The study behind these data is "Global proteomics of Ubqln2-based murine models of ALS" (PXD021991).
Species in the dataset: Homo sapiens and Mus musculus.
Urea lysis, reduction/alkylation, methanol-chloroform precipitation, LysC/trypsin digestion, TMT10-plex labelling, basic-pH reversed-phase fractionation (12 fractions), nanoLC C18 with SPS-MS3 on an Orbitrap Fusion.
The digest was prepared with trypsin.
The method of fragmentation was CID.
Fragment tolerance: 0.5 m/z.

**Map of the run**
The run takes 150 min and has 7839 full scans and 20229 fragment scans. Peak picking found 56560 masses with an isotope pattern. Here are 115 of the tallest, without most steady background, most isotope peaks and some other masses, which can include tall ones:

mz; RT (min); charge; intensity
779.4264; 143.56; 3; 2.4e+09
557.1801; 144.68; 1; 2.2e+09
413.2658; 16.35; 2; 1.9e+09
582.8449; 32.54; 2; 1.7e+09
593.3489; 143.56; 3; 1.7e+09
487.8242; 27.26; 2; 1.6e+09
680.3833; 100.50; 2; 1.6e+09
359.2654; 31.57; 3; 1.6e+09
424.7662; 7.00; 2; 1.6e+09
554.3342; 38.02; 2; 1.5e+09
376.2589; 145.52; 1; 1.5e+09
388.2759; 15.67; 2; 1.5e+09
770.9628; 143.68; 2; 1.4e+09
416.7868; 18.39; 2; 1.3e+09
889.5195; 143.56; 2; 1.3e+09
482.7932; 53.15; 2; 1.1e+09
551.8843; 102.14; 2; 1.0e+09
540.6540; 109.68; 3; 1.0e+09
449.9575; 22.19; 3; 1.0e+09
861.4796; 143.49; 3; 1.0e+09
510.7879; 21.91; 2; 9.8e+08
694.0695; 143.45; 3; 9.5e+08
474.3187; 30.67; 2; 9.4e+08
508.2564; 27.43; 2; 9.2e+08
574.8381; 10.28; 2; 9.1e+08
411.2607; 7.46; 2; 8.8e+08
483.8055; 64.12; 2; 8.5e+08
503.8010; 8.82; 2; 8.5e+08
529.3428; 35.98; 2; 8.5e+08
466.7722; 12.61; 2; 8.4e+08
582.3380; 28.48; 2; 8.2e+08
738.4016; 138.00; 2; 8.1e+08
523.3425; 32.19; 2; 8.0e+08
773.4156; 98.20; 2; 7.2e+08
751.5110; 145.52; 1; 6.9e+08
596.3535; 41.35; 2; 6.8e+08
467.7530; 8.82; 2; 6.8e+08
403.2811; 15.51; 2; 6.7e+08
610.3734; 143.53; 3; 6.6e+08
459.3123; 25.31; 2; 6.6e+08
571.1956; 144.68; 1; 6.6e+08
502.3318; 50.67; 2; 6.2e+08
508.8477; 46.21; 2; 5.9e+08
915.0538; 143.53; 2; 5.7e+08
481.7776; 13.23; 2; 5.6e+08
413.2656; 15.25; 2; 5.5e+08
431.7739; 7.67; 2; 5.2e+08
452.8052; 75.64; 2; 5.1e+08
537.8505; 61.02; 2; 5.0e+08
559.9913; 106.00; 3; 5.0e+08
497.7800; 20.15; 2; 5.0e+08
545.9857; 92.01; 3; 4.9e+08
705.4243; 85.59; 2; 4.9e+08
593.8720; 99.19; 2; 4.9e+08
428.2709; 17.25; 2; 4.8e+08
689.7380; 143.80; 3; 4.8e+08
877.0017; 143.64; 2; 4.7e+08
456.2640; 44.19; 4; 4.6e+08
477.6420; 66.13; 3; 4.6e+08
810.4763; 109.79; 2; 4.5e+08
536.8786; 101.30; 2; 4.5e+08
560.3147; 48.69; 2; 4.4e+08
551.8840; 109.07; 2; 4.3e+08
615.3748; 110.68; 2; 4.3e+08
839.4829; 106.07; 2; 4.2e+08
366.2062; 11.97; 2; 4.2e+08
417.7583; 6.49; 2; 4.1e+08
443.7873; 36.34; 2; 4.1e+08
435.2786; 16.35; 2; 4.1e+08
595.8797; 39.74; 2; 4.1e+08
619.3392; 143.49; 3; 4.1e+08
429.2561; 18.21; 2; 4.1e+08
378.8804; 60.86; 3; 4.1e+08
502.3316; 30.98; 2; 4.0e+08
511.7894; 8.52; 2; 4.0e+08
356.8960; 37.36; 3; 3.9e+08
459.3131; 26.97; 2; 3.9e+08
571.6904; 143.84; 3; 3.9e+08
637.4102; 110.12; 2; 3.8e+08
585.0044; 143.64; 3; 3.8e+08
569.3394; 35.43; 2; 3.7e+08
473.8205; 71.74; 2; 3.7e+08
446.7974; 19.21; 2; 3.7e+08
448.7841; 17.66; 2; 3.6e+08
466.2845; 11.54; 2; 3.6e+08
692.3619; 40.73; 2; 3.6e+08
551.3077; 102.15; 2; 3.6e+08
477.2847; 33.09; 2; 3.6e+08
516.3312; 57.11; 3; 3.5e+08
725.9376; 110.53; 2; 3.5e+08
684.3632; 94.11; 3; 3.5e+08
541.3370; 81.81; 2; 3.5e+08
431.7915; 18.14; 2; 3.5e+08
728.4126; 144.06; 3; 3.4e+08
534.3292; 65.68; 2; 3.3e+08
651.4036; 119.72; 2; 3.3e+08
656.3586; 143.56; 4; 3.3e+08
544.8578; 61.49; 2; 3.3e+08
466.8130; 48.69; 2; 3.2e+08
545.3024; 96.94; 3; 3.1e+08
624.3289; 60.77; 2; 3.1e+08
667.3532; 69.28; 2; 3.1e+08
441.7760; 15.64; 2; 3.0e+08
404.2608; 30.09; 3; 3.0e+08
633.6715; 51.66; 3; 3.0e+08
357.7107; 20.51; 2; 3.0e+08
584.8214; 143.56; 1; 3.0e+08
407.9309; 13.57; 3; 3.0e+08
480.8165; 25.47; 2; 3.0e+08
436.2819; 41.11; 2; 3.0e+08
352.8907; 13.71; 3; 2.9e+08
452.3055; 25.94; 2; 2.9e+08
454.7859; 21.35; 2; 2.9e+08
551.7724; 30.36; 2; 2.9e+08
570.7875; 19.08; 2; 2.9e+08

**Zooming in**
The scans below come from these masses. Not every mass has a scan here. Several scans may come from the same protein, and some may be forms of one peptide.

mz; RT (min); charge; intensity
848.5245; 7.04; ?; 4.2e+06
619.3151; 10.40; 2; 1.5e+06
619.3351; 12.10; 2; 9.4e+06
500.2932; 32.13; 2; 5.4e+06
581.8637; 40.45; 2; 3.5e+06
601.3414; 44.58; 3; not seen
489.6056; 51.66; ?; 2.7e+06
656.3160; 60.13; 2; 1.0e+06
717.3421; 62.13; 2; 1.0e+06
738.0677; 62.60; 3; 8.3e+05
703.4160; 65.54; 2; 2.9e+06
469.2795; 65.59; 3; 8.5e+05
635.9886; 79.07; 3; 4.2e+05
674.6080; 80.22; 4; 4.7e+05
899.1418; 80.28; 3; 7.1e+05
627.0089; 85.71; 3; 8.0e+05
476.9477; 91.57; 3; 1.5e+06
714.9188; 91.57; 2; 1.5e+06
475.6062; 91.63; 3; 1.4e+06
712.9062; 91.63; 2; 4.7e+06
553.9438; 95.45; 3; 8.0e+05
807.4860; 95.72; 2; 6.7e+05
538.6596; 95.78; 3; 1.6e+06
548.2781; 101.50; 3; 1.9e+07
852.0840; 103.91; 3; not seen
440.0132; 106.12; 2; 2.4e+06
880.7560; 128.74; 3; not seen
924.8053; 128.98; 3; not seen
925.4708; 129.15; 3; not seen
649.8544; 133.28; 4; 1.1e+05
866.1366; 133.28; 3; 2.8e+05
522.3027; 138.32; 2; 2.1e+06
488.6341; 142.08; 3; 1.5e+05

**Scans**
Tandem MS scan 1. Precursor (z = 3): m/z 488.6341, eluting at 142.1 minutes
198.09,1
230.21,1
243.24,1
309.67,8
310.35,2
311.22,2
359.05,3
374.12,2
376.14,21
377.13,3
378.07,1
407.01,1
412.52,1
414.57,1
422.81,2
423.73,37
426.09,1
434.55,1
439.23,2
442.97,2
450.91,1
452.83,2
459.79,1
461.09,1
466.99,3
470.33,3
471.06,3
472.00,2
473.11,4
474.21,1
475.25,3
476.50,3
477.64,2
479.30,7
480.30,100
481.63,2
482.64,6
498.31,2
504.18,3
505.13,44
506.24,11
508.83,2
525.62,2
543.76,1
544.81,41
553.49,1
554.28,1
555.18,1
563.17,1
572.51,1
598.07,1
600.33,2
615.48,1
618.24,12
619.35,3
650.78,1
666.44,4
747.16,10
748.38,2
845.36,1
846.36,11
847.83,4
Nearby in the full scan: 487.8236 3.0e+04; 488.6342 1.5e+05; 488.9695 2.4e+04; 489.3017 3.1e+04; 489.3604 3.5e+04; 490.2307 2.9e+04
Peak assignments:
| m/z | ion |
|---|---|
| 376.14 | y1 +K[TMT6plex] |
| 505.13 | y2 +E |
| 618.24 | y3 +L |
| 309.67 | y3 2+ |
| 377.13 | b1 +[TMT6plex]-F |
| 846.36 | b5 |
| 480.30 | b6 2+ +L |
| 423.73 | b5 2+ or y5 2+ |
| 544.81 | b7 2+ or y7 2+ |
| 482.64 | parent-H2O 3+ |
| 506.24 | y2 isotope |
Best match: [TMT6plex]-FLENLLEK[TMT6plex] (prob. 0.99)

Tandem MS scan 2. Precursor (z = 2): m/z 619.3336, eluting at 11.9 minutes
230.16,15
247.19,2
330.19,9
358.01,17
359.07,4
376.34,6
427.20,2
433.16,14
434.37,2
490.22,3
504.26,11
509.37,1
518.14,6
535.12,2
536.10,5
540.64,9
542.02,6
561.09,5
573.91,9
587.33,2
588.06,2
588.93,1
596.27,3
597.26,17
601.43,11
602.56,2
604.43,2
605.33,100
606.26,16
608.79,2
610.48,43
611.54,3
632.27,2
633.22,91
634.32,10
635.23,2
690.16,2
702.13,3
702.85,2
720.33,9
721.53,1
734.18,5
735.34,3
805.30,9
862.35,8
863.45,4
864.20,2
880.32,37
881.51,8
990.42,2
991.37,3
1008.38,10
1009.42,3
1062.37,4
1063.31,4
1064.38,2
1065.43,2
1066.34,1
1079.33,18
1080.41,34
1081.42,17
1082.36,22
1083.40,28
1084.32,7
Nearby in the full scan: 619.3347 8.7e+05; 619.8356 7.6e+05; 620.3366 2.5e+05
Peak assignments:
| m/z | ion |
|---|---|
| 376.34 | y1 +K[TMT6plex] |
| 433.16 | y2 +G |
| 504.26 | y3 +A |
| 605.33 | y4 +T |
| 720.33 | y5 +D |
| 880.32 | y6 +C[Carbamidomethyl] |
| 358.01 | b1 +[TMT6plex]-Q |
| 518.14 | b2 +C[Carbamidomethyl] |
| 633.22 | b3 +D |
| 734.18 | b4 +T |
| 805.30 | b5 +A |
| 587.33 | y4-H2O |
| 330.19 | a1 |
| 490.22 | a2 |
| 610.48 | parent-H2O 2+ |
| 359.07 | b1 isotope |
| 606.26 | y4 isotope |
| 634.32 | b3 isotope |
| 735.34 | b4 isotope |
| 881.51 | y6 isotope |
Best match: [TMT6plex]-QC[Carbamidomethyl]DTAGK[TMT6plex] (prob. 0.99)

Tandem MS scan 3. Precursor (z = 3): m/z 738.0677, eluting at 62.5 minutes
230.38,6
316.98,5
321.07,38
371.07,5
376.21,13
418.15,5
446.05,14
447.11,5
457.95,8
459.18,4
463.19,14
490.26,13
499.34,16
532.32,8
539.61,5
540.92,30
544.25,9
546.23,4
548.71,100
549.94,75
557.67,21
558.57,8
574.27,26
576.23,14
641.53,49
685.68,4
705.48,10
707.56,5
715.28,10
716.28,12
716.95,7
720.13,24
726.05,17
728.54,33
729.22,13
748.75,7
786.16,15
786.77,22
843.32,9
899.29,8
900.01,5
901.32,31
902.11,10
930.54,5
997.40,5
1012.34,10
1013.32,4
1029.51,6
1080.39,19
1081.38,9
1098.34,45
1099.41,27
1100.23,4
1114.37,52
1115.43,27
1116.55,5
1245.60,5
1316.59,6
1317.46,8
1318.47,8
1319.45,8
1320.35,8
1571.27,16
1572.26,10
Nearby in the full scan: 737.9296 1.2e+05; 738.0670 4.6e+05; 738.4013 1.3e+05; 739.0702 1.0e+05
Peak assignments:
| m/z | ion |
|---|---|
| 376.21 | y1 +K[TMT6plex] |
| 544.25 | y3 +PA |
| 641.53 | y4 +P |
| 321.07 | y4 2+ |
| 728.54 | y5 +S |
| 843.32 | y6 +D |
| 930.54 | y7 +S |
| 1098.34 | y9 +PA |
| 748.75 | y13 2+ |
| 316.98 | b1 +[TMT6plex]-S |
| 532.32 | b3 +SQ |
| 716.28 | b5 +PS |
| 457.95 | b7 2+ +PT |
| 1114.37 | b9 +TV |
| 557.67 | b9 2+ |
| 685.68 | b12 2+ +PAS |
| 786.77 | b14 2+ +DS |
| 540.92 | y9-H2O 2+ |
| 997.40 | b8-H2O |
| 548.71 | b9-H2O 2+ |
| 1099.41 | y9 isotope |
| 1115.43 | b9 isotope |
Best match: [TMT6plex]-SSQPSPTTVPASDSPPAK[TMT6plex] (prob. 0.99)

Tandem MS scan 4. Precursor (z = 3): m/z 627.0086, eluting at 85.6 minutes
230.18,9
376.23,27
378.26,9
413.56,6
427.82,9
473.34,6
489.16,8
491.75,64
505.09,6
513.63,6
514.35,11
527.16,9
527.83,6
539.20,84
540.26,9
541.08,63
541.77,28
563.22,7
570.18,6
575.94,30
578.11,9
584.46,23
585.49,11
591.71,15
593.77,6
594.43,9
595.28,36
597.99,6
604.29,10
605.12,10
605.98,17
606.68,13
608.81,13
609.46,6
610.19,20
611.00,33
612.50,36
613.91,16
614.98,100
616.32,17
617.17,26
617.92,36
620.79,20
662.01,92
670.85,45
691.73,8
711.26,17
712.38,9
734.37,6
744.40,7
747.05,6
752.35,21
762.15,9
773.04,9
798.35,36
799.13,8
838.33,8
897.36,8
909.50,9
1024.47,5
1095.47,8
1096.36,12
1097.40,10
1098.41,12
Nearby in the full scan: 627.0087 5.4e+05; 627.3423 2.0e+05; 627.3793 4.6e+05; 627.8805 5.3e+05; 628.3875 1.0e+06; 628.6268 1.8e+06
Peak assignments:
| m/z | ion |
|---|---|
| 376.23 | y1 +K[TMT6plex] |
| 539.20 | y2 +Y |
| 610.19 | y3 +A |
| 711.26 | y4 +T |
| 798.35 | y5 +S |
| 897.36 | y6 +V |
| 513.63 | y7 2+ +Q |
| 563.22 | y8 2+ +V |
| 378.26 | b4 2+ |
| 427.82 | b5 2+ +V |
| 491.75 | b6 2+ +Q |
| 541.08 | b7 2+ +V |
| 670.85 | b10 2+ +STA |
| 752.35 | b11 2+ +Y |
| 540.26 | y2 isotope |
| 712.38 | y4 isotope |
Best match: [TMT6plex]-SWHDVQVSTAYK[TMT6plex] (prob. 0.99)

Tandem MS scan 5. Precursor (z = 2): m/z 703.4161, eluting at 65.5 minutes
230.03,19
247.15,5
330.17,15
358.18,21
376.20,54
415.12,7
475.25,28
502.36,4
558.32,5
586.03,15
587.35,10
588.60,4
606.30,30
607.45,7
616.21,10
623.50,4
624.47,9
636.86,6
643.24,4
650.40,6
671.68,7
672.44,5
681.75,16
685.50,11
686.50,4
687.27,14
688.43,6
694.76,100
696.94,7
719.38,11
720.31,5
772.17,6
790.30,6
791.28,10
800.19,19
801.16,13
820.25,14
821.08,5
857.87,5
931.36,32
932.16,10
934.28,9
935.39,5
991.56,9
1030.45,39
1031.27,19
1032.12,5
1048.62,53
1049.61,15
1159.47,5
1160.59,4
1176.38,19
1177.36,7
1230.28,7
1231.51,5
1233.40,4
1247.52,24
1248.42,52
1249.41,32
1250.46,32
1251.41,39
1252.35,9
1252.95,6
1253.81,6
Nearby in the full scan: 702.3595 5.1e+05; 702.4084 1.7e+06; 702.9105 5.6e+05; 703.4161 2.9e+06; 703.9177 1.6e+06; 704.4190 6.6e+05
Peak assignments:
| m/z | ion |
|---|---|
| 376.20 | y1 +K[TMT6plex] |
| 475.25 | y2 +V |
| 606.30 | y3 +M |
| 719.38 | y4 +L |
| 991.56 | y7 +GNT |
| 1048.62 | y8 +G |
| 358.18 | b1 +[TMT6plex]-Q |
| 415.12 | b2 +G |
| 687.27 | b5 +GNT |
| 931.36 | b7 +LM |
| 1030.45 | b8 +V |
| 330.17 | a1 |
| 558.32 | a4 |
| 694.76 | parent-H2O 2+ |
| 607.45 | y3 isotope |
| 688.43 | b5 isotope |
| 720.31 | y4 isotope |
| 1031.27 | b8 isotope |
| 1049.61 | y8 isotope |
Best match: [TMT6plex]-QGGNTLMVK[TMT6plex] (prob. 0.99)

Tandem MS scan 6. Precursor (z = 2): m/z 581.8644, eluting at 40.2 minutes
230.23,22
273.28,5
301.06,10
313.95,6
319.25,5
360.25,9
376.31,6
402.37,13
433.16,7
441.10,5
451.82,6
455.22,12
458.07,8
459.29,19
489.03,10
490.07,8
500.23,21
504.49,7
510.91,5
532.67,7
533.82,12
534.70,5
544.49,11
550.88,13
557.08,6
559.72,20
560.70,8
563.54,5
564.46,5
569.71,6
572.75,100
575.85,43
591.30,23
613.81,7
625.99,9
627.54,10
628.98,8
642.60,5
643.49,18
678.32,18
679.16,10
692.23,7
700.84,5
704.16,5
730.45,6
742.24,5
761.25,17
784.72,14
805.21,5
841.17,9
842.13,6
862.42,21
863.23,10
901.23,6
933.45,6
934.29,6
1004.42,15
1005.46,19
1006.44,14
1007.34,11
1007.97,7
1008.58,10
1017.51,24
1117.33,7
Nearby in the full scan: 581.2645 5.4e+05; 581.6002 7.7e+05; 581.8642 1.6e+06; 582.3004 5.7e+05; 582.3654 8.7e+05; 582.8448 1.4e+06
Peak assignments:
| m/z | ion |
|---|---|
| 376.31 | y1 +K[TMT6plex] |
| 433.16 | y2 +G |
| 591.30 | y4 +GT |
| 761.25 | y6 +GL |
| 862.42 | y7 +T |
| 301.06 | b1 +[TMT6plex]-A |
| 402.37 | b2 +T |
| 459.29 | b3 +G |
| 730.45 | b6 +LGT |
| 441.10 | b3-H2O |
| 273.28 | a1 |
| 572.75 | parent-H2O 2+ |
| 863.23 | y7 isotope |
Best match: [TMT6plex]-ATGLGTGK[TMT6plex] (prob. 0.99)

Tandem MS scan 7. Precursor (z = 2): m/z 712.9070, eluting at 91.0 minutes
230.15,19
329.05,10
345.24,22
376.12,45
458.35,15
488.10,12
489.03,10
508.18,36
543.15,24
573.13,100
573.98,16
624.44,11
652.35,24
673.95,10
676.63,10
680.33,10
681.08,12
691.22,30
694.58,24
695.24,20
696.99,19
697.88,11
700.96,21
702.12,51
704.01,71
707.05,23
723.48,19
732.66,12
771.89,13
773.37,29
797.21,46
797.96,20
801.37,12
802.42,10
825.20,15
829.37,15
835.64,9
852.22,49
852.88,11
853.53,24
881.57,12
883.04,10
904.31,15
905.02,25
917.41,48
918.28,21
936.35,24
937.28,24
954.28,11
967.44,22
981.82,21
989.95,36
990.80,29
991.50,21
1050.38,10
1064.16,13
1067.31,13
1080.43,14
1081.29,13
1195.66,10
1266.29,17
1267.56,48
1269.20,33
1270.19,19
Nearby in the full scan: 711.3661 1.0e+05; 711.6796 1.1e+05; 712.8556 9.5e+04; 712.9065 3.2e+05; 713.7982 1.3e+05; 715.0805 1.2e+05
Peak assignments:
| m/z | ion |
|---|---|
| 376.12 | y1 +K[TMT6plex] |
| 652.35 | y3 +YL |
| 723.48 | y4 +A |
| 852.22 | y5 +E |
| 967.44 | y6 +D |
| 1080.43 | y7 +L |
| 345.24 | b1 +[TMT6plex]-D |
| 458.35 | b2 +L |
| 573.13 | b3 +D |
| 702.12 | b4 +E |
| 773.37 | b5 +A |
| 936.35 | b6 +Y |
| 704.01 | parent-H2O 2+ |
| 573.98 | b3 isotope |
Best match: [TMT6plex]-DLDEAYLK[TMT6plex] (prob. 0.99)

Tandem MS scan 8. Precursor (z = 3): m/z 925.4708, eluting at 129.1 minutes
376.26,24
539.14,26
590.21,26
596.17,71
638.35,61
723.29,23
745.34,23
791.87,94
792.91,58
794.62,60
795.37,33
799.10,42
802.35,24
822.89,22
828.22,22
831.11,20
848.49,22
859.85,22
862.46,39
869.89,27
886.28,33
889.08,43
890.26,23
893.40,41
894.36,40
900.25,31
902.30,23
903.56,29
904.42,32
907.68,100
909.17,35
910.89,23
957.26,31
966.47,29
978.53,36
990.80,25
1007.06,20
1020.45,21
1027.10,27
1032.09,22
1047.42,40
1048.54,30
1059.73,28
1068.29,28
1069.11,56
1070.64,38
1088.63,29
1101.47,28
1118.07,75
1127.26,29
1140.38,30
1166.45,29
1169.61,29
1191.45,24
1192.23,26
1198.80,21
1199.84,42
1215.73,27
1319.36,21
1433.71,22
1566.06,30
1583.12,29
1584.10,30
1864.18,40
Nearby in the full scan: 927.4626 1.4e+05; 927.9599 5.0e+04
Peak assignments:
| m/z | ion |
|---|---|
| 376.26 | y1 +K[TMT6plex] |
| 638.35 | y3 +VY |
| 794.62 | y5 +GV |
| 907.68 | y6 +L |
| 596.17 | y9 2+ +PEG |
| 904.42 | y14 2+ |
| 966.47 | b8 |
| 990.80 | b17 2+ |
| 1118.07 | b20 2+ +GVV |
| 1199.84 | b21 2+ +Y |
| 831.11 | y13-H2O 2+ |
| 1059.73 | b19-H2O 2+ |
Best match: [TMT6plex]-ATYGGLSSEDEN[Deamidated]EPEGLGVVYK[TMT6plex] as its M+1 isotope (prob. 0.75); or [TMT6plex]-ATYGGLSSEDENEPEGLGVVYK[TMT6plex] as its M+2 isotope (prob. 0.15)

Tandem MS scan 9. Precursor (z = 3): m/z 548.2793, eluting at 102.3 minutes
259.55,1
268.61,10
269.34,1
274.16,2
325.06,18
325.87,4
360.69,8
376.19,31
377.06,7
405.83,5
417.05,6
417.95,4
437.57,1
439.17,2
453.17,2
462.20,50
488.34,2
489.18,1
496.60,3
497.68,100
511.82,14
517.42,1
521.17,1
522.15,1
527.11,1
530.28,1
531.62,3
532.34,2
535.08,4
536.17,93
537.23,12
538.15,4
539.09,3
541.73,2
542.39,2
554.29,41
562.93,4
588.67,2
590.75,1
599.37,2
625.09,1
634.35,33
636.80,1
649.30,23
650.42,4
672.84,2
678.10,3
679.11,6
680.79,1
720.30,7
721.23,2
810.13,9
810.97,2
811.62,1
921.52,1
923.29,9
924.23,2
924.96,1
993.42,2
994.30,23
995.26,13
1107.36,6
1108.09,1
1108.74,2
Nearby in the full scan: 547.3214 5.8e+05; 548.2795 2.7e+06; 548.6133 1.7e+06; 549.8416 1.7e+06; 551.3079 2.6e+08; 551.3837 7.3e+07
Peak assignments:
| m/z | ion |
|---|---|
| 376.19 | y1 +K[TMT6plex] |
| 536.17 | y2 +C[Carbamidomethyl] |
| 268.61 | y2 2+ |
| 649.30 | y3 +L |
| 325.06 | y3 2+ |
| 720.30 | y4 +A |
| 360.69 | y4 2+ |
| 417.05 | y5 2+ +L |
| 810.13 | b4 |
| 923.29 | b5 +L |
| 462.20 | b5 2+ |
| 994.30 | b6 +A |
| 497.68 | b6 2+ |
| 1107.36 | b7 +L |
| 554.29 | b7 2+ |
| 634.35 | b8 2+ +C[Carbamidomethyl] |
| 377.06 | y1 isotope |
| 537.23 | y2 isotope |
| 650.42 | y3 isotope |
| 721.23 | y4 isotope |
| 810.97 | b4 isotope |
| 924.23 | b5 isotope |
| 995.26 | b6 isotope |
Best match: [TMT6plex]-MC[Carbamidomethyl]C[Carbamidomethyl]ELALC[Carbamidomethyl]K[TMT6plex] (prob. 0.99)

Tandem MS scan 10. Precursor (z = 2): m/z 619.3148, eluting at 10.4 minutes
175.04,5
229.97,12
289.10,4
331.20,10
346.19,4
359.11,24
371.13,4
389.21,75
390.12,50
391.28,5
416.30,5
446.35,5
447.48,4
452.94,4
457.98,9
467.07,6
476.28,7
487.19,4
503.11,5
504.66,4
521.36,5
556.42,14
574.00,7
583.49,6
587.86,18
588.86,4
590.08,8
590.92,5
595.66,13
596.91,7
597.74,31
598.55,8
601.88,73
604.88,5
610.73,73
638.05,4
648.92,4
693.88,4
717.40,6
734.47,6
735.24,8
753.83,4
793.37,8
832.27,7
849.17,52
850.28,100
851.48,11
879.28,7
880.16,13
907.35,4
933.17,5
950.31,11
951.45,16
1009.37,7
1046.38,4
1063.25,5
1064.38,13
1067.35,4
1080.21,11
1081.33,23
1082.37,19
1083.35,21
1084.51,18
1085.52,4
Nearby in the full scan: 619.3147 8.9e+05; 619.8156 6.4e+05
Peak assignments: nothing assigned
Best match: no confident match

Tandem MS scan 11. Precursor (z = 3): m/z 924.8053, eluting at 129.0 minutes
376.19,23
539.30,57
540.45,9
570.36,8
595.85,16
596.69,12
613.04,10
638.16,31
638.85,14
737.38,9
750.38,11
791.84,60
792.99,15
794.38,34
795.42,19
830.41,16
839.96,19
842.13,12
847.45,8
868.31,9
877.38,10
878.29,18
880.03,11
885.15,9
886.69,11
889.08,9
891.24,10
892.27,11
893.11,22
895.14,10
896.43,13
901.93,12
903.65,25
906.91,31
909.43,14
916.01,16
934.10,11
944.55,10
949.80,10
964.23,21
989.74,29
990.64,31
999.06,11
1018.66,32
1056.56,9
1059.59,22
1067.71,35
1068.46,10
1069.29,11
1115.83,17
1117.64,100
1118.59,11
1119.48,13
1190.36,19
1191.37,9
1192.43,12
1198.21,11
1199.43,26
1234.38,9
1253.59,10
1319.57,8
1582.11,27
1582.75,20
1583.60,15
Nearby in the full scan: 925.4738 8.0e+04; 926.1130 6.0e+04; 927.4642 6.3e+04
Peak assignments:
| m/z | ion |
|---|---|
| 376.19 | y1 +K[TMT6plex] |
| 539.30 | y2 +Y |
| 638.16 | y3 +V |
| 737.38 | y4 +V |
| 794.38 | y5 +G |
| 595.85 | y9 2+ |
| 1319.57 | y10 +E |
| 1582.75 | b13 |
| 791.84 | b13 2+ |
| 989.74 | b17 2+ |
| 1018.66 | b18 2+ +G |
| 1067.71 | b19 2+ +V |
| 1117.64 | b20 2+ +V |
| 1199.43 | b21 2+ +Y |
| 1192.43 | b10-H2O |
| 540.45 | y2 isotope |
| 795.42 | y5 isotope |
| 1583.60 | b13 isotope |
Best match: [TMT6plex]-ATYGGLSSEDENEPEGLGVVYK[TMT6plex] (prob. 0.90)

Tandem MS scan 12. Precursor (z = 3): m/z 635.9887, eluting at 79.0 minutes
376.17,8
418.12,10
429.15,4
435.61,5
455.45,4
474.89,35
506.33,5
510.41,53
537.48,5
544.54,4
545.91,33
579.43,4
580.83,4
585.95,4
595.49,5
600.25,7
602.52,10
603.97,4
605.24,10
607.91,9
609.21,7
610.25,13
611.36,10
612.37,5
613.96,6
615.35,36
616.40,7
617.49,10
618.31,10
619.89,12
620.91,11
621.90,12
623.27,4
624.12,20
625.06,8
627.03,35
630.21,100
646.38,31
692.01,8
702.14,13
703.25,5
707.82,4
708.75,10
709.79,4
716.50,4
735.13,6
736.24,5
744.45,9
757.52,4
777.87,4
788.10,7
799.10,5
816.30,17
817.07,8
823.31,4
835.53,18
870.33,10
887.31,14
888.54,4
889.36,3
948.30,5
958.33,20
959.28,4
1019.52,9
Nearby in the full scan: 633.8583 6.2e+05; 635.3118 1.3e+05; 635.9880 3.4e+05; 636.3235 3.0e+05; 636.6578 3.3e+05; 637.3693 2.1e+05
Peak assignments:
| m/z | ion |
|---|---|
| 615.35 | y5 |
| 702.14 | y6 +S |
| 816.30 | y7 +N |
| 887.31 | y8 +A |
| 958.33 | y9 +A |
| 600.25 | y11 2+ +QL |
| 506.33 | b2 +[TMT6plex]-FE |
| 835.53 | b5 +SNQ |
| 948.30 | b6 +L |
| 474.89 | b6 2+ |
| 1019.52 | b7 +A |
| 510.41 | b7 2+ |
| 545.91 | b8 2+ +A |
| 646.38 | b10 2+ +NS |
| 744.45 | b12 2+ +PV |
| 870.33 | y8-NH3 |
| 630.21 | parent-H2O 3+ |
| 616.40 | y5 isotope |
| 703.25 | y6 isotope |
| 959.28 | y9 isotope |
Best match: [TMT6plex]-FESNQLAANSPVEDR (prob. 0.99)

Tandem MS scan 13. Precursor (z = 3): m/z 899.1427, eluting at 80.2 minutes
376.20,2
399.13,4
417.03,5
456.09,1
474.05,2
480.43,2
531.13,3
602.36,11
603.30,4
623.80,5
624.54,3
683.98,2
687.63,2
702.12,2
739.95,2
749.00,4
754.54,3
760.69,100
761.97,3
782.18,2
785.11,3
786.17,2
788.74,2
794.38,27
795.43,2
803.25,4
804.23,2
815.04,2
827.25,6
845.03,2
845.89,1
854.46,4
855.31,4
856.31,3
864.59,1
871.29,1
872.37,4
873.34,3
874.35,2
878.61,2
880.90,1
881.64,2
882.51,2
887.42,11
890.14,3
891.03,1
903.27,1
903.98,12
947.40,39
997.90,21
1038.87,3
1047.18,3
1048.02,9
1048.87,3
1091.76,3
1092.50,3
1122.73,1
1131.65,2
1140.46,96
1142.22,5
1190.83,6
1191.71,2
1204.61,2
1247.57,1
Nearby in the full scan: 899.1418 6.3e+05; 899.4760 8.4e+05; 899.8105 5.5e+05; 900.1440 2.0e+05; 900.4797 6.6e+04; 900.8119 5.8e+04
Peak assignments:
| m/z | ion |
|---|---|
| 602.36 | y3 +PEK[TMT6plex] |
| 623.80 | y7 2+ |
| 903.98 | y12 2+ |
| 947.40 | y13 2+ +S |
| 997.90 | y14 2+ +T |
| 1091.76 | y16 2+ +ST |
| 1140.46 | y17 2+ +P |
| 760.69 | y17 3+ |
| 1190.83 | y18 2+ +T |
| 794.38 | y18 3+ |
| 417.03 | b4 |
| 803.25 | b8 |
| 890.14 | b9 +S |
| 399.13 | b4-H2O |
| 872.37 | b9-H2O |
| 1048.02 | y15 2+ or b18 2+ |
| 603.30 | y3 isotope |
| 804.23 | b8 isotope |
| 873.34 | b9-H2O isotope |
| 891.03 | b9 isotope |
Best match: TDVTPSTTSPPSYDSVTK[TMT6plex]PEK[TMT6plex] (prob. 0.99)

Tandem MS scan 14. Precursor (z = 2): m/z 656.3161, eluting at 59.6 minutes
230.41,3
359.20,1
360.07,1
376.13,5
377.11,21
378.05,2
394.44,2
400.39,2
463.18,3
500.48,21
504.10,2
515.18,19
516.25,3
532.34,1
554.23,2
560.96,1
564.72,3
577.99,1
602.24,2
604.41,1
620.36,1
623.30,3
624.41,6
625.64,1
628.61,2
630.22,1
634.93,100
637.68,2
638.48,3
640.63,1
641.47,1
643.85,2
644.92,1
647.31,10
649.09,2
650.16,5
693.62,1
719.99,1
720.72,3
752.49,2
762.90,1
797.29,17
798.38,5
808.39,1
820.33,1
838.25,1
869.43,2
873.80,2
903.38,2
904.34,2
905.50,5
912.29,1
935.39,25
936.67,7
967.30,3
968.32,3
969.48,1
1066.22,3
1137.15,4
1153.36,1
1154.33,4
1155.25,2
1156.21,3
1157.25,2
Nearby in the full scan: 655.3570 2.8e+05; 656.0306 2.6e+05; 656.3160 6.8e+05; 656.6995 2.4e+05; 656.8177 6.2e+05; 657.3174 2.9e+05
Peak assignments:
| m/z | ion |
|---|---|
| 377.11 | y3 +MAR |
| 623.30 | y5 +MD |
| 797.29 | y7 +SS |
| 515.18 | b3 +[TMT6plex]-GLN[Deamidated] |
| 935.39 | b7 |
| 647.31 | parent-H2O 2+ |
| 378.05 | y3 isotope |
| 516.25 | b3 isotope |
| 798.38 | y7 isotope |
Best match: [TMT6plex]-GLN[Deamidated]SSMDMAR (prob. 0.99)

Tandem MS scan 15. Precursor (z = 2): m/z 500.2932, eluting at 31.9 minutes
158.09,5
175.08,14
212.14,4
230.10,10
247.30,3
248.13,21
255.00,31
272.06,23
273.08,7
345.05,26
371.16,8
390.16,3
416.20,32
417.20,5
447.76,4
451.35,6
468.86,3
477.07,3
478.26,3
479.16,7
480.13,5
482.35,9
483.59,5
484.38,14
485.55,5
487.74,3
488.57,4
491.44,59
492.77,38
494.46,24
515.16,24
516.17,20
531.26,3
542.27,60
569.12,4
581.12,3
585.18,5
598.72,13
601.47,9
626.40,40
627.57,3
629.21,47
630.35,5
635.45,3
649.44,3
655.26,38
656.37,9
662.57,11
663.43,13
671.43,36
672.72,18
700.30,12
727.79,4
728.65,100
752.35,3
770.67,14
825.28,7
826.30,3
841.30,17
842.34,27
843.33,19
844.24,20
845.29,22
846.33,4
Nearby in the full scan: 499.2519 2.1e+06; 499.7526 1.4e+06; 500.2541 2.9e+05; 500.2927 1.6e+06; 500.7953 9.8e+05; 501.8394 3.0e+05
Peak assignments:
| m/z | ion |
|---|---|
| 175.08 | y1 +R |
| 272.06 | y2 +P |
| 371.16 | y3 +V |
| 484.38 | y4 +L |
| 655.26 | y6 +GN |
| 345.05 | b1 +[TMT6plex]-D |
| 516.17 | b3 +GN |
| 629.21 | b4 +L |
| 825.28 | b6 +VP |
| 158.09 | y1-NH3 |
| 700.30 | a5 |
| 491.44 | parent-H2O 2+ |
| 485.55 | y4 isotope |
| 630.35 | b4 isotope |
| 656.37 | y6 isotope |
| 826.30 | b6 isotope |
Best match: [TMT6plex]-DGNLVPR (prob. 0.99)

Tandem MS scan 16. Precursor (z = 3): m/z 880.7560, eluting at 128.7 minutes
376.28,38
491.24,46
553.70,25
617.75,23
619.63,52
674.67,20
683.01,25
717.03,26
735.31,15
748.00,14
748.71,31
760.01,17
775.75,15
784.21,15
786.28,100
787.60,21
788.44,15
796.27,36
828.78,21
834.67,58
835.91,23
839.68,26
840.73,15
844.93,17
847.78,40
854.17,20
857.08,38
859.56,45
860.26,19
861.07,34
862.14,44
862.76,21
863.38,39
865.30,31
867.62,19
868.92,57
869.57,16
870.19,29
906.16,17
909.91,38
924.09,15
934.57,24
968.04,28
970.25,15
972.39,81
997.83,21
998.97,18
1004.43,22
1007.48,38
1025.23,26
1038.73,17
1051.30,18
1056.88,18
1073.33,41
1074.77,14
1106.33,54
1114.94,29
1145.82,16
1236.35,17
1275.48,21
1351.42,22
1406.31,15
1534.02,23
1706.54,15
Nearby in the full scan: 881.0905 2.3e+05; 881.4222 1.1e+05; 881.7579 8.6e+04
Peak assignments:
| m/z | ion |
|---|---|
| 376.28 | y1 +K[TMT6plex] |
| 491.24 | y2 +N[Deamidated] |
| 934.57 | y6 |
| 1106.33 | y8 +GD |
| 553.70 | y8 2+ |
| 617.75 | y9 2+ +Q |
| 784.21 | y12 2+ +SDM |
| 834.67 | y13 2+ +T |
| 786.28 | b5 |
| 972.39 | b6 +W |
| 1073.33 | b7 +T |
| 1275.48 | b9 +SD |
| 796.27 | b12 2+ +MQG |
| 1706.54 | b13 +D |
| 854.17 | b13 2+ |
| 860.26 | y5-NH3 |
| 844.93 | b13-H2O 2+ |
Best match: [TMT6plex]-DNLTLWTSDMQGDGEEQN[Deamidated]K[TMT6plex] (prob. 0.98)

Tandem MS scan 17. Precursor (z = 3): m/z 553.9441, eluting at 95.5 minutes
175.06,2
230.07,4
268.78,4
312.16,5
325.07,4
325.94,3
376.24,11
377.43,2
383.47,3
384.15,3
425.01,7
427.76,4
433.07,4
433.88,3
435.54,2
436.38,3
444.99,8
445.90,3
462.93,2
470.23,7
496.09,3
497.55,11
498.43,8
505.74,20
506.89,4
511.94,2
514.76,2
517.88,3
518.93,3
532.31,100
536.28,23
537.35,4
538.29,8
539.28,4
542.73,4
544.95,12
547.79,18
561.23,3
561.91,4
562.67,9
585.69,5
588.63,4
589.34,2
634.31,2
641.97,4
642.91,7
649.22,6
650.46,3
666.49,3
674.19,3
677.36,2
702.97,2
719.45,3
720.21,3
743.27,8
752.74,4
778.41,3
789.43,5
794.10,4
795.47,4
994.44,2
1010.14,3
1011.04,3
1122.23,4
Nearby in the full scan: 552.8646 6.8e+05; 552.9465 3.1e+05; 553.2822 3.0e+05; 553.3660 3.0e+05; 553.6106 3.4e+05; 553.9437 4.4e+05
Peak assignments:
| m/z | ion |
|---|---|
| 376.24 | y1 +K[TMT6plex] |
| 536.28 | y2 +C[Carbamidomethyl] |
| 649.22 | y3 +L |
| 561.91 | y7 2+ |
| 505.74 | b6 2+ |
| 562.67 | b7 2+ +L |
| 547.79 | parent-H2O 3+ |
| 377.43 | y1 isotope |
Best match: [TMT6plex]-M[Oxidation]C[Carbamidomethyl]C[Carbamidomethyl]ELALC[Carbamidomethyl]K[TMT6plex] as its M+1 isotope (prob. 0.99)

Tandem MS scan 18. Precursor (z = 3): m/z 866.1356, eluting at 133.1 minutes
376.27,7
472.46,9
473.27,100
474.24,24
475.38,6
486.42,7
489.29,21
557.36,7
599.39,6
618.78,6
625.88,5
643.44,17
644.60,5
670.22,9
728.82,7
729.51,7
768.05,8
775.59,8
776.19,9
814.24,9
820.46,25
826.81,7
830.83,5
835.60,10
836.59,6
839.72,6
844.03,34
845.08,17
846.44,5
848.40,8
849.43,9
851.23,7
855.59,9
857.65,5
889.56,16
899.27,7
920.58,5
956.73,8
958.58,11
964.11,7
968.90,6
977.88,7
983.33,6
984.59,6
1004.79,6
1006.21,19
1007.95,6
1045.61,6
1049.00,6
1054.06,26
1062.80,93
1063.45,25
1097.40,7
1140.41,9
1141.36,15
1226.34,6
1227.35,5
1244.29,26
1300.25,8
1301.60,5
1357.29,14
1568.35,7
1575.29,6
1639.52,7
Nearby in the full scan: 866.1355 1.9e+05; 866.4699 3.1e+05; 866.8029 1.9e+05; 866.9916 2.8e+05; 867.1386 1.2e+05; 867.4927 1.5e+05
Peak assignments:
| m/z | ion |
|---|---|
| 376.27 | y1 +K[TMT6plex] |
| 473.27 | y2 +P |
| 643.44 | y4 +GL |
| 814.24 | y7 +GGG |
| 958.58 | y9 +SG |
| 728.82 | y14 2+ |
| 964.11 | y19 2+ |
| 1063.45 | y22 2+ +GAA |
| 599.39 | b4 |
| 670.22 | b5 +A |
| 1140.41 | b10 |
| 1300.25 | b11 +C[Carbamidomethyl] |
| 1357.29 | b12 +G |
| 920.58 | b18 2+ |
| 1006.21 | b21 2+ +GGG |
| 1062.80 | b22 2+ +L |
| 474.24 | y2 isotope |
| 644.60 | y4 isotope |
Best match: [TMT6plex]-LQGAADLNGAC[Carbamidomethyl]GPLASGGGGGLPK[TMT6plex] (prob. 0.90)

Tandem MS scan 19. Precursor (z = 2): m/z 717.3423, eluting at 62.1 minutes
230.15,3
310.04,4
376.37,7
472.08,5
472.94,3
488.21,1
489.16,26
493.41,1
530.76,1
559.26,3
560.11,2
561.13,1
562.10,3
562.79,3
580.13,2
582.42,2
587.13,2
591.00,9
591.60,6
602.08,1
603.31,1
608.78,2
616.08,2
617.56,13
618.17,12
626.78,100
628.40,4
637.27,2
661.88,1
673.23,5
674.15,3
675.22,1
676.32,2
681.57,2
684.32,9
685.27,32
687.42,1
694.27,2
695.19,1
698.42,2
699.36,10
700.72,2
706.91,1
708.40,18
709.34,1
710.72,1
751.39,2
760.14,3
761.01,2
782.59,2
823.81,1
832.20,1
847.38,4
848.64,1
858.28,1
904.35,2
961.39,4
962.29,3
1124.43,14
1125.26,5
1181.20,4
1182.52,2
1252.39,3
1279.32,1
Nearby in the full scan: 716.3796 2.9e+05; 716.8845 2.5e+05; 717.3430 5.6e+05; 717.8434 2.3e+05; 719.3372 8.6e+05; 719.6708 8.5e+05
Peak assignments:
| m/z | ion |
|---|---|
| 310.04 | y3 +GAY |
| 472.08 | b2 +[TMT6plex]-LE |
| 559.26 | b3 +S |
| 616.08 | b4 +G |
| 673.23 | b5 +G |
| 760.14 | b6 +S |
| 847.38 | b7 +S |
| 961.39 | b9 +GG |
| 1124.43 | b10 +Y |
| 1252.39 | b12 +GA |
| 708.40 | parent-H2O 2+ |
| 1125.26 | b10 isotope |
Best match: [TMT6plex]-LESGGSSGGYGAY (prob. 0.99)

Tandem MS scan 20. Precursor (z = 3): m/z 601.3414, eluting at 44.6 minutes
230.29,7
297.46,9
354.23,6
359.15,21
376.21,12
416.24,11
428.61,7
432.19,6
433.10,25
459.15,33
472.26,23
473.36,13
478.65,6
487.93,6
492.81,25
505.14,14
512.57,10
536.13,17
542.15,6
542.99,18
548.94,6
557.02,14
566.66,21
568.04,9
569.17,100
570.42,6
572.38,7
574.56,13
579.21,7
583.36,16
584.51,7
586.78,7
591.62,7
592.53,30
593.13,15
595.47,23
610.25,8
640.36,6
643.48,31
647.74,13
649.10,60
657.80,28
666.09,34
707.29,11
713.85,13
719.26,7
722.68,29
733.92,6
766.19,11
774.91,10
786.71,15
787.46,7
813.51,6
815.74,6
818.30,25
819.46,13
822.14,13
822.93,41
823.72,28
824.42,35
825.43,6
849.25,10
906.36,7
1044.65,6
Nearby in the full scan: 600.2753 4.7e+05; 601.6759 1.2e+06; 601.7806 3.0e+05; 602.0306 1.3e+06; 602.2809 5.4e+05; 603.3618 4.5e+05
Peak assignments:
| m/z | ion |
|---|---|
| 376.21 | y1 +K[TMT6plex] |
| 505.14 | y2 +E |
| 818.30 | y5 +PSE |
| 487.93 | y6 2+ +R |
| 666.09 | y10 2+ |
| 722.68 | y11 2+ +I |
| 472.26 | b2 +[TMT6plex]-EI |
| 569.17 | b3 +P |
| 640.36 | b4 +A |
| 492.81 | b7 2+ +TSR |
| 649.10 | b10 2+ +PSE |
| 478.65 | y6-H2O 2+ |
| 359.15 | b1 or y1-NH3 |
| 595.47 | parent-H2O 3+ |
| 819.46 | y5 isotope |
Best match: [TMT6plex]-EIPATSRPSEEK[TMT6plex] (prob. 0.99)

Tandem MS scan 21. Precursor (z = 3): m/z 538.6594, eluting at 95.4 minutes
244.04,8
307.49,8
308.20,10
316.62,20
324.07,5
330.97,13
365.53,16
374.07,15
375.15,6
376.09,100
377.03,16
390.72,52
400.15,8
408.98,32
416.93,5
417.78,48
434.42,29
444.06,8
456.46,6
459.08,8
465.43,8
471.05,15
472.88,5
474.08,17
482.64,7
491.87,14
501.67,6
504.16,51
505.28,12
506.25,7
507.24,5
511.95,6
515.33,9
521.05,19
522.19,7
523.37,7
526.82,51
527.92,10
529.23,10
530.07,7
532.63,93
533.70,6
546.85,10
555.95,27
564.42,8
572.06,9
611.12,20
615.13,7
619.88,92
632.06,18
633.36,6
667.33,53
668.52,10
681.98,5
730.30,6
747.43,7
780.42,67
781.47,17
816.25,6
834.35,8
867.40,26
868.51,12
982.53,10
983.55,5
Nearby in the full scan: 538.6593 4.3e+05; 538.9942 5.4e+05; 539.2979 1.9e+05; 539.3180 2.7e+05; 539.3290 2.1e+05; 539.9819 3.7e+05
Peak assignments:
| m/z | ion |
|---|---|
| 376.09 | y1 +K[TMT6plex] |
| 504.16 | y2 +Q |
| 316.62 | y3 2+ +Q |
| 374.07 | y4 2+ +D |
| 834.35 | y5 +S |
| 417.78 | y5 2+ |
| 474.08 | y6 2+ +L |
| 572.06 | y8 2+ +PV |
| 471.05 | b2 +[TMT6plex]-QL |
| 667.33 | b4 +PV |
| 780.42 | b5 +L |
| 390.72 | b5 2+ |
| 867.40 | b6 +S |
| 434.42 | b6 2+ |
| 982.53 | b7 +D |
| 491.87 | b7 2+ |
| 555.95 | b8 2+ +Q |
| 619.88 | b9 2+ +Q |
| 730.30 | y4-NH3 |
| 816.25 | y5-H2O |
| 482.64 | b7-H2O 2+ |
| 546.85 | b8-H2O 2+ |
| 532.63 | parent-H2O 3+ |
| 377.03 | y1 isotope |
| 505.28 | y2 isotope |
| 668.52 | b4 isotope |
| 781.47 | b5 isotope |
| 868.51 | b6 isotope |
| 983.55 | b7 isotope |
Best match: [TMT6plex]-QLPVLSDQQK[TMT6plex] (prob. 0.99)

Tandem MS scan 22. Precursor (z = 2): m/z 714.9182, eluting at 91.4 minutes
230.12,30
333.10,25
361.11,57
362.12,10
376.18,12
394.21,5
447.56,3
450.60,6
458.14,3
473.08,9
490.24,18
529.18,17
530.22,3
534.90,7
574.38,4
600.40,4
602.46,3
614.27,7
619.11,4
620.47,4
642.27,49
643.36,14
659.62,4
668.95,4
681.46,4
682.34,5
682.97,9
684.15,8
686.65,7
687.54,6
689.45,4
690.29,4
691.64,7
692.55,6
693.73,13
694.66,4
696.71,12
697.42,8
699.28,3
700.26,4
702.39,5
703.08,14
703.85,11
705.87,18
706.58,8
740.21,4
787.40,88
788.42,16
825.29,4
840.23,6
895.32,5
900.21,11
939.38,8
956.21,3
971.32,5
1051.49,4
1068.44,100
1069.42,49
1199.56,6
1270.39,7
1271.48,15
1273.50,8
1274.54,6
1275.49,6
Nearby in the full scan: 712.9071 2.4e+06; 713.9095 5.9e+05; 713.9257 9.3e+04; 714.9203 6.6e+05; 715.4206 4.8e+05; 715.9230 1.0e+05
Peak assignments:
| m/z | ion |
|---|---|
| 376.18 | y1 +K[TMT6plex] |
| 490.24 | y2 +N |
| 619.11 | y3 +E |
| 787.40 | y5 +PA |
| 394.21 | y5 2+ |
| 1068.44 | y8 +PAL |
| 534.90 | y8 2+ |
| 361.11 | b1 +[TMT6plex]-M |
| 458.14 | b2 +P |
| 529.18 | b3 +A |
| 642.27 | b4 +L |
| 939.38 | b7 +PAE |
| 1051.49 | y8-NH3 |
| 333.10 | a1 |
| 614.27 | a4 |
| 705.87 | parent-H2O 2+ |
| 362.12 | b1 isotope |
| 530.22 | b3 isotope |
| 643.36 | b4 isotope |
| 788.42 | y5 isotope |
| 1069.42 | y8 isotope |
Best match: [TMT6plex]-MPALPAENK[TMT6plex] (prob. 0.99)

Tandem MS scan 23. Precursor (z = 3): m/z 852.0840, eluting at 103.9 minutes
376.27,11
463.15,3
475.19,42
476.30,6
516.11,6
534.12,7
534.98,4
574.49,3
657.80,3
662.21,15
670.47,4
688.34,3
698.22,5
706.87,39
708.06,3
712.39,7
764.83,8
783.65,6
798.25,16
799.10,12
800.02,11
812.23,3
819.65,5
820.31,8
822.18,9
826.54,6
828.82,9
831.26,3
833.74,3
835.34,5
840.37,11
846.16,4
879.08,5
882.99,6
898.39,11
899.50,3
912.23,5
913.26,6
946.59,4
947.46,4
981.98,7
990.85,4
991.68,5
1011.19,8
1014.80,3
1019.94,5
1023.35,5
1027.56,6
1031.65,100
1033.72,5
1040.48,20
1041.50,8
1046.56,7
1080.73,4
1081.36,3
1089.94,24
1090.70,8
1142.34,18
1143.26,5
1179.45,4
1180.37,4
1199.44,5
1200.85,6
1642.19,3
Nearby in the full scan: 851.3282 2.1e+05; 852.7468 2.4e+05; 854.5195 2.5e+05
Peak assignments:
| m/z | ion |
|---|---|
| 463.15 | y3 +C[Carbamidomethyl]QR |
| 534.12 | y4 +A |
| 662.21 | y5 +Q |
| 912.23 | y7 +IH |
| 706.87 | y11 2+ |
| 828.82 | y13 2+ +EN[Deamidated] |
| 712.39 | b5 |
| 898.39 | b7 +AD |
| 1027.56 | b8 +E |
| 1142.34 | b9 +N[Deamidated] |
| 1199.44 | b10 +G |
| 822.18 | b13 2+ +WQE |
| 1011.19 | b16 2+ +IHQ |
| 1046.56 | b17 2+ +A |
| 516.11 | y4-H2O |
| 1023.35 | y8-H2O |
| 846.16 | parent-H2O 3+ |
| 899.50 | b7 isotope |
| 1143.26 | b9 isotope |
Best match: [TMT6plex]-AQLGIADEN[Deamidated]GWQEIHQAC[Carbamidomethyl]QR (prob. 0.99)

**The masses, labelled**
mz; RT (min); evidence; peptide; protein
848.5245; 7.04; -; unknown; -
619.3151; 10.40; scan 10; unknown; -
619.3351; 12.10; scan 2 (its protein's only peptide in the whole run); [TMT6plex]-QC[Carbamidomethyl]DTAGK[TMT6plex]; Aspscr1 (rests on one peptide)
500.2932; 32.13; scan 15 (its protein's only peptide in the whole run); [TMT6plex]-DGNLVPR; Kalrn (or a close relative) (rests on one peptide)
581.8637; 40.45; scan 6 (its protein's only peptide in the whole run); [TMT6plex]-ATGLGTGK[TMT6plex]; Hap1 (rests on one peptide)
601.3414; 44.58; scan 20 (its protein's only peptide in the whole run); [TMT6plex]-EIPATSRPSEEK[TMT6plex]; Atxn1 (rests on one peptide)
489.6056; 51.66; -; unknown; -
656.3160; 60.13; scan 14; [TMT6plex]-GLN[Deamidated]SSMDMAR; Syngap1
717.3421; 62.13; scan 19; [TMT6plex]-LESGGSSGGYGAY; Shank1
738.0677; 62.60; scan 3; [TMT6plex]-SSQPSPTTVPASDSPPAK[TMT6plex]; Map7d1
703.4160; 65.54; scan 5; [TMT6plex]-QGGNTLMVK[TMT6plex]; Shank1
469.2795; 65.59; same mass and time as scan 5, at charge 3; [TMT6plex]-QGGNTLMVK[TMT6plex]; Shank1
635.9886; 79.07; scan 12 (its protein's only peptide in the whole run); [TMT6plex]-FESNQLAANSPVEDR; Pdp2 (rests on one peptide)
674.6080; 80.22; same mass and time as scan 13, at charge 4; TDVTPSTTSPPSYDSVTK[TMT6plex]PEK[TMT6plex]; Scn2a
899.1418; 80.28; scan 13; TDVTPSTTSPPSYDSVTK[TMT6plex]PEK[TMT6plex]; Scn2a
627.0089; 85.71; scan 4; [TMT6plex]-SWHDVQVSTAYK[TMT6plex]; Tpd52l2
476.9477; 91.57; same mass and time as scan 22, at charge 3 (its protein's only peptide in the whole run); [TMT6plex]-MPALPAENK[TMT6plex]; Cep41 (rests on one peptide)
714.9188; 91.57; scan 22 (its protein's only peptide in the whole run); [TMT6plex]-MPALPAENK[TMT6plex]; Cep41 (rests on one peptide)
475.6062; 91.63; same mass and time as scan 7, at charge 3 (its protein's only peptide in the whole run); [TMT6plex]-DLDEAYLK[TMT6plex]; Shisa7 (rests on one peptide)
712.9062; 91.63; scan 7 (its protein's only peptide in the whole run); [TMT6plex]-DLDEAYLK[TMT6plex]; Shisa7 (rests on one peptide)
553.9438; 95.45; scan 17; [TMT6plex]-M[Oxidation]C[Carbamidomethyl]C[Carbamidomethyl]ELALC[Carbamidomethyl]K[TMT6plex] as its M+1 isotope; Syngap1
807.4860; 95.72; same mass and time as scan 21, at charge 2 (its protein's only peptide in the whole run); [TMT6plex]-QLPVLSDQQK[TMT6plex]; Xpot (rests on one peptide)
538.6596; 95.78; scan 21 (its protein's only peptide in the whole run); [TMT6plex]-QLPVLSDQQK[TMT6plex]; Xpot (rests on one peptide)
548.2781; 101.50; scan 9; [TMT6plex]-MC[Carbamidomethyl]C[Carbamidomethyl]ELALC[Carbamidomethyl]K[TMT6plex]; Syngap1
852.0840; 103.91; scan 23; [TMT6plex]-AQLGIADEN[Deamidated]GWQEIHQAC[Carbamidomethyl]QR; Shank1
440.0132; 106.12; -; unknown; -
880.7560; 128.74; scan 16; [TMT6plex]-DNLTLWTSDMQGDGEEQN[Deamidated]K[TMT6plex]; Ywhae
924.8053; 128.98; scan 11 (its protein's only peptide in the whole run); [TMT6plex]-ATYGGLSSEDENEPEGLGVVYK[TMT6plex]; Rnf113a1 (rests on one peptide)
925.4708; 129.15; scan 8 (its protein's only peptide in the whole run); [TMT6plex]-ATYGGLSSEDEN[Deamidated]EPEGLGVVYK[TMT6plex] as its M+1 isotope (uncertain); Rnf113a1 (rests on one peptide)
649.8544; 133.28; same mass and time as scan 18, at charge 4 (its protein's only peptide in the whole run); [TMT6plex]-LQGAADLNGAC[Carbamidomethyl]GPLASGGGGGLPK[TMT6plex]; Prdm8 (rests on one peptide)
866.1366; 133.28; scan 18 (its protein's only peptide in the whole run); [TMT6plex]-LQGAADLNGAC[Carbamidomethyl]GPLASGGGGGLPK[TMT6plex]; Prdm8 (rests on one peptide)
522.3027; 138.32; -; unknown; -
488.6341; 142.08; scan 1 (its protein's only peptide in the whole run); [TMT6plex]-FLENLLEK[TMT6plex]; Dnajc13 (rests on one peptide)

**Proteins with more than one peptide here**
- Scans 5, 19 and 23: 3 peptides of SH3 and multiple ankyrin repeat domains protein 1 (Shank1, D3YZU1). These scans cover residues 305-324, 744-752 and 1305-1317 of its 2167 residues.
- Scans 9, 14 and 17: 2 peptides of Ras/Rap GTPase-activating protein SynGAP (Syngap1, F6SEU4). These scans cover residues 545-553 and 776-785 of its 1340 residues.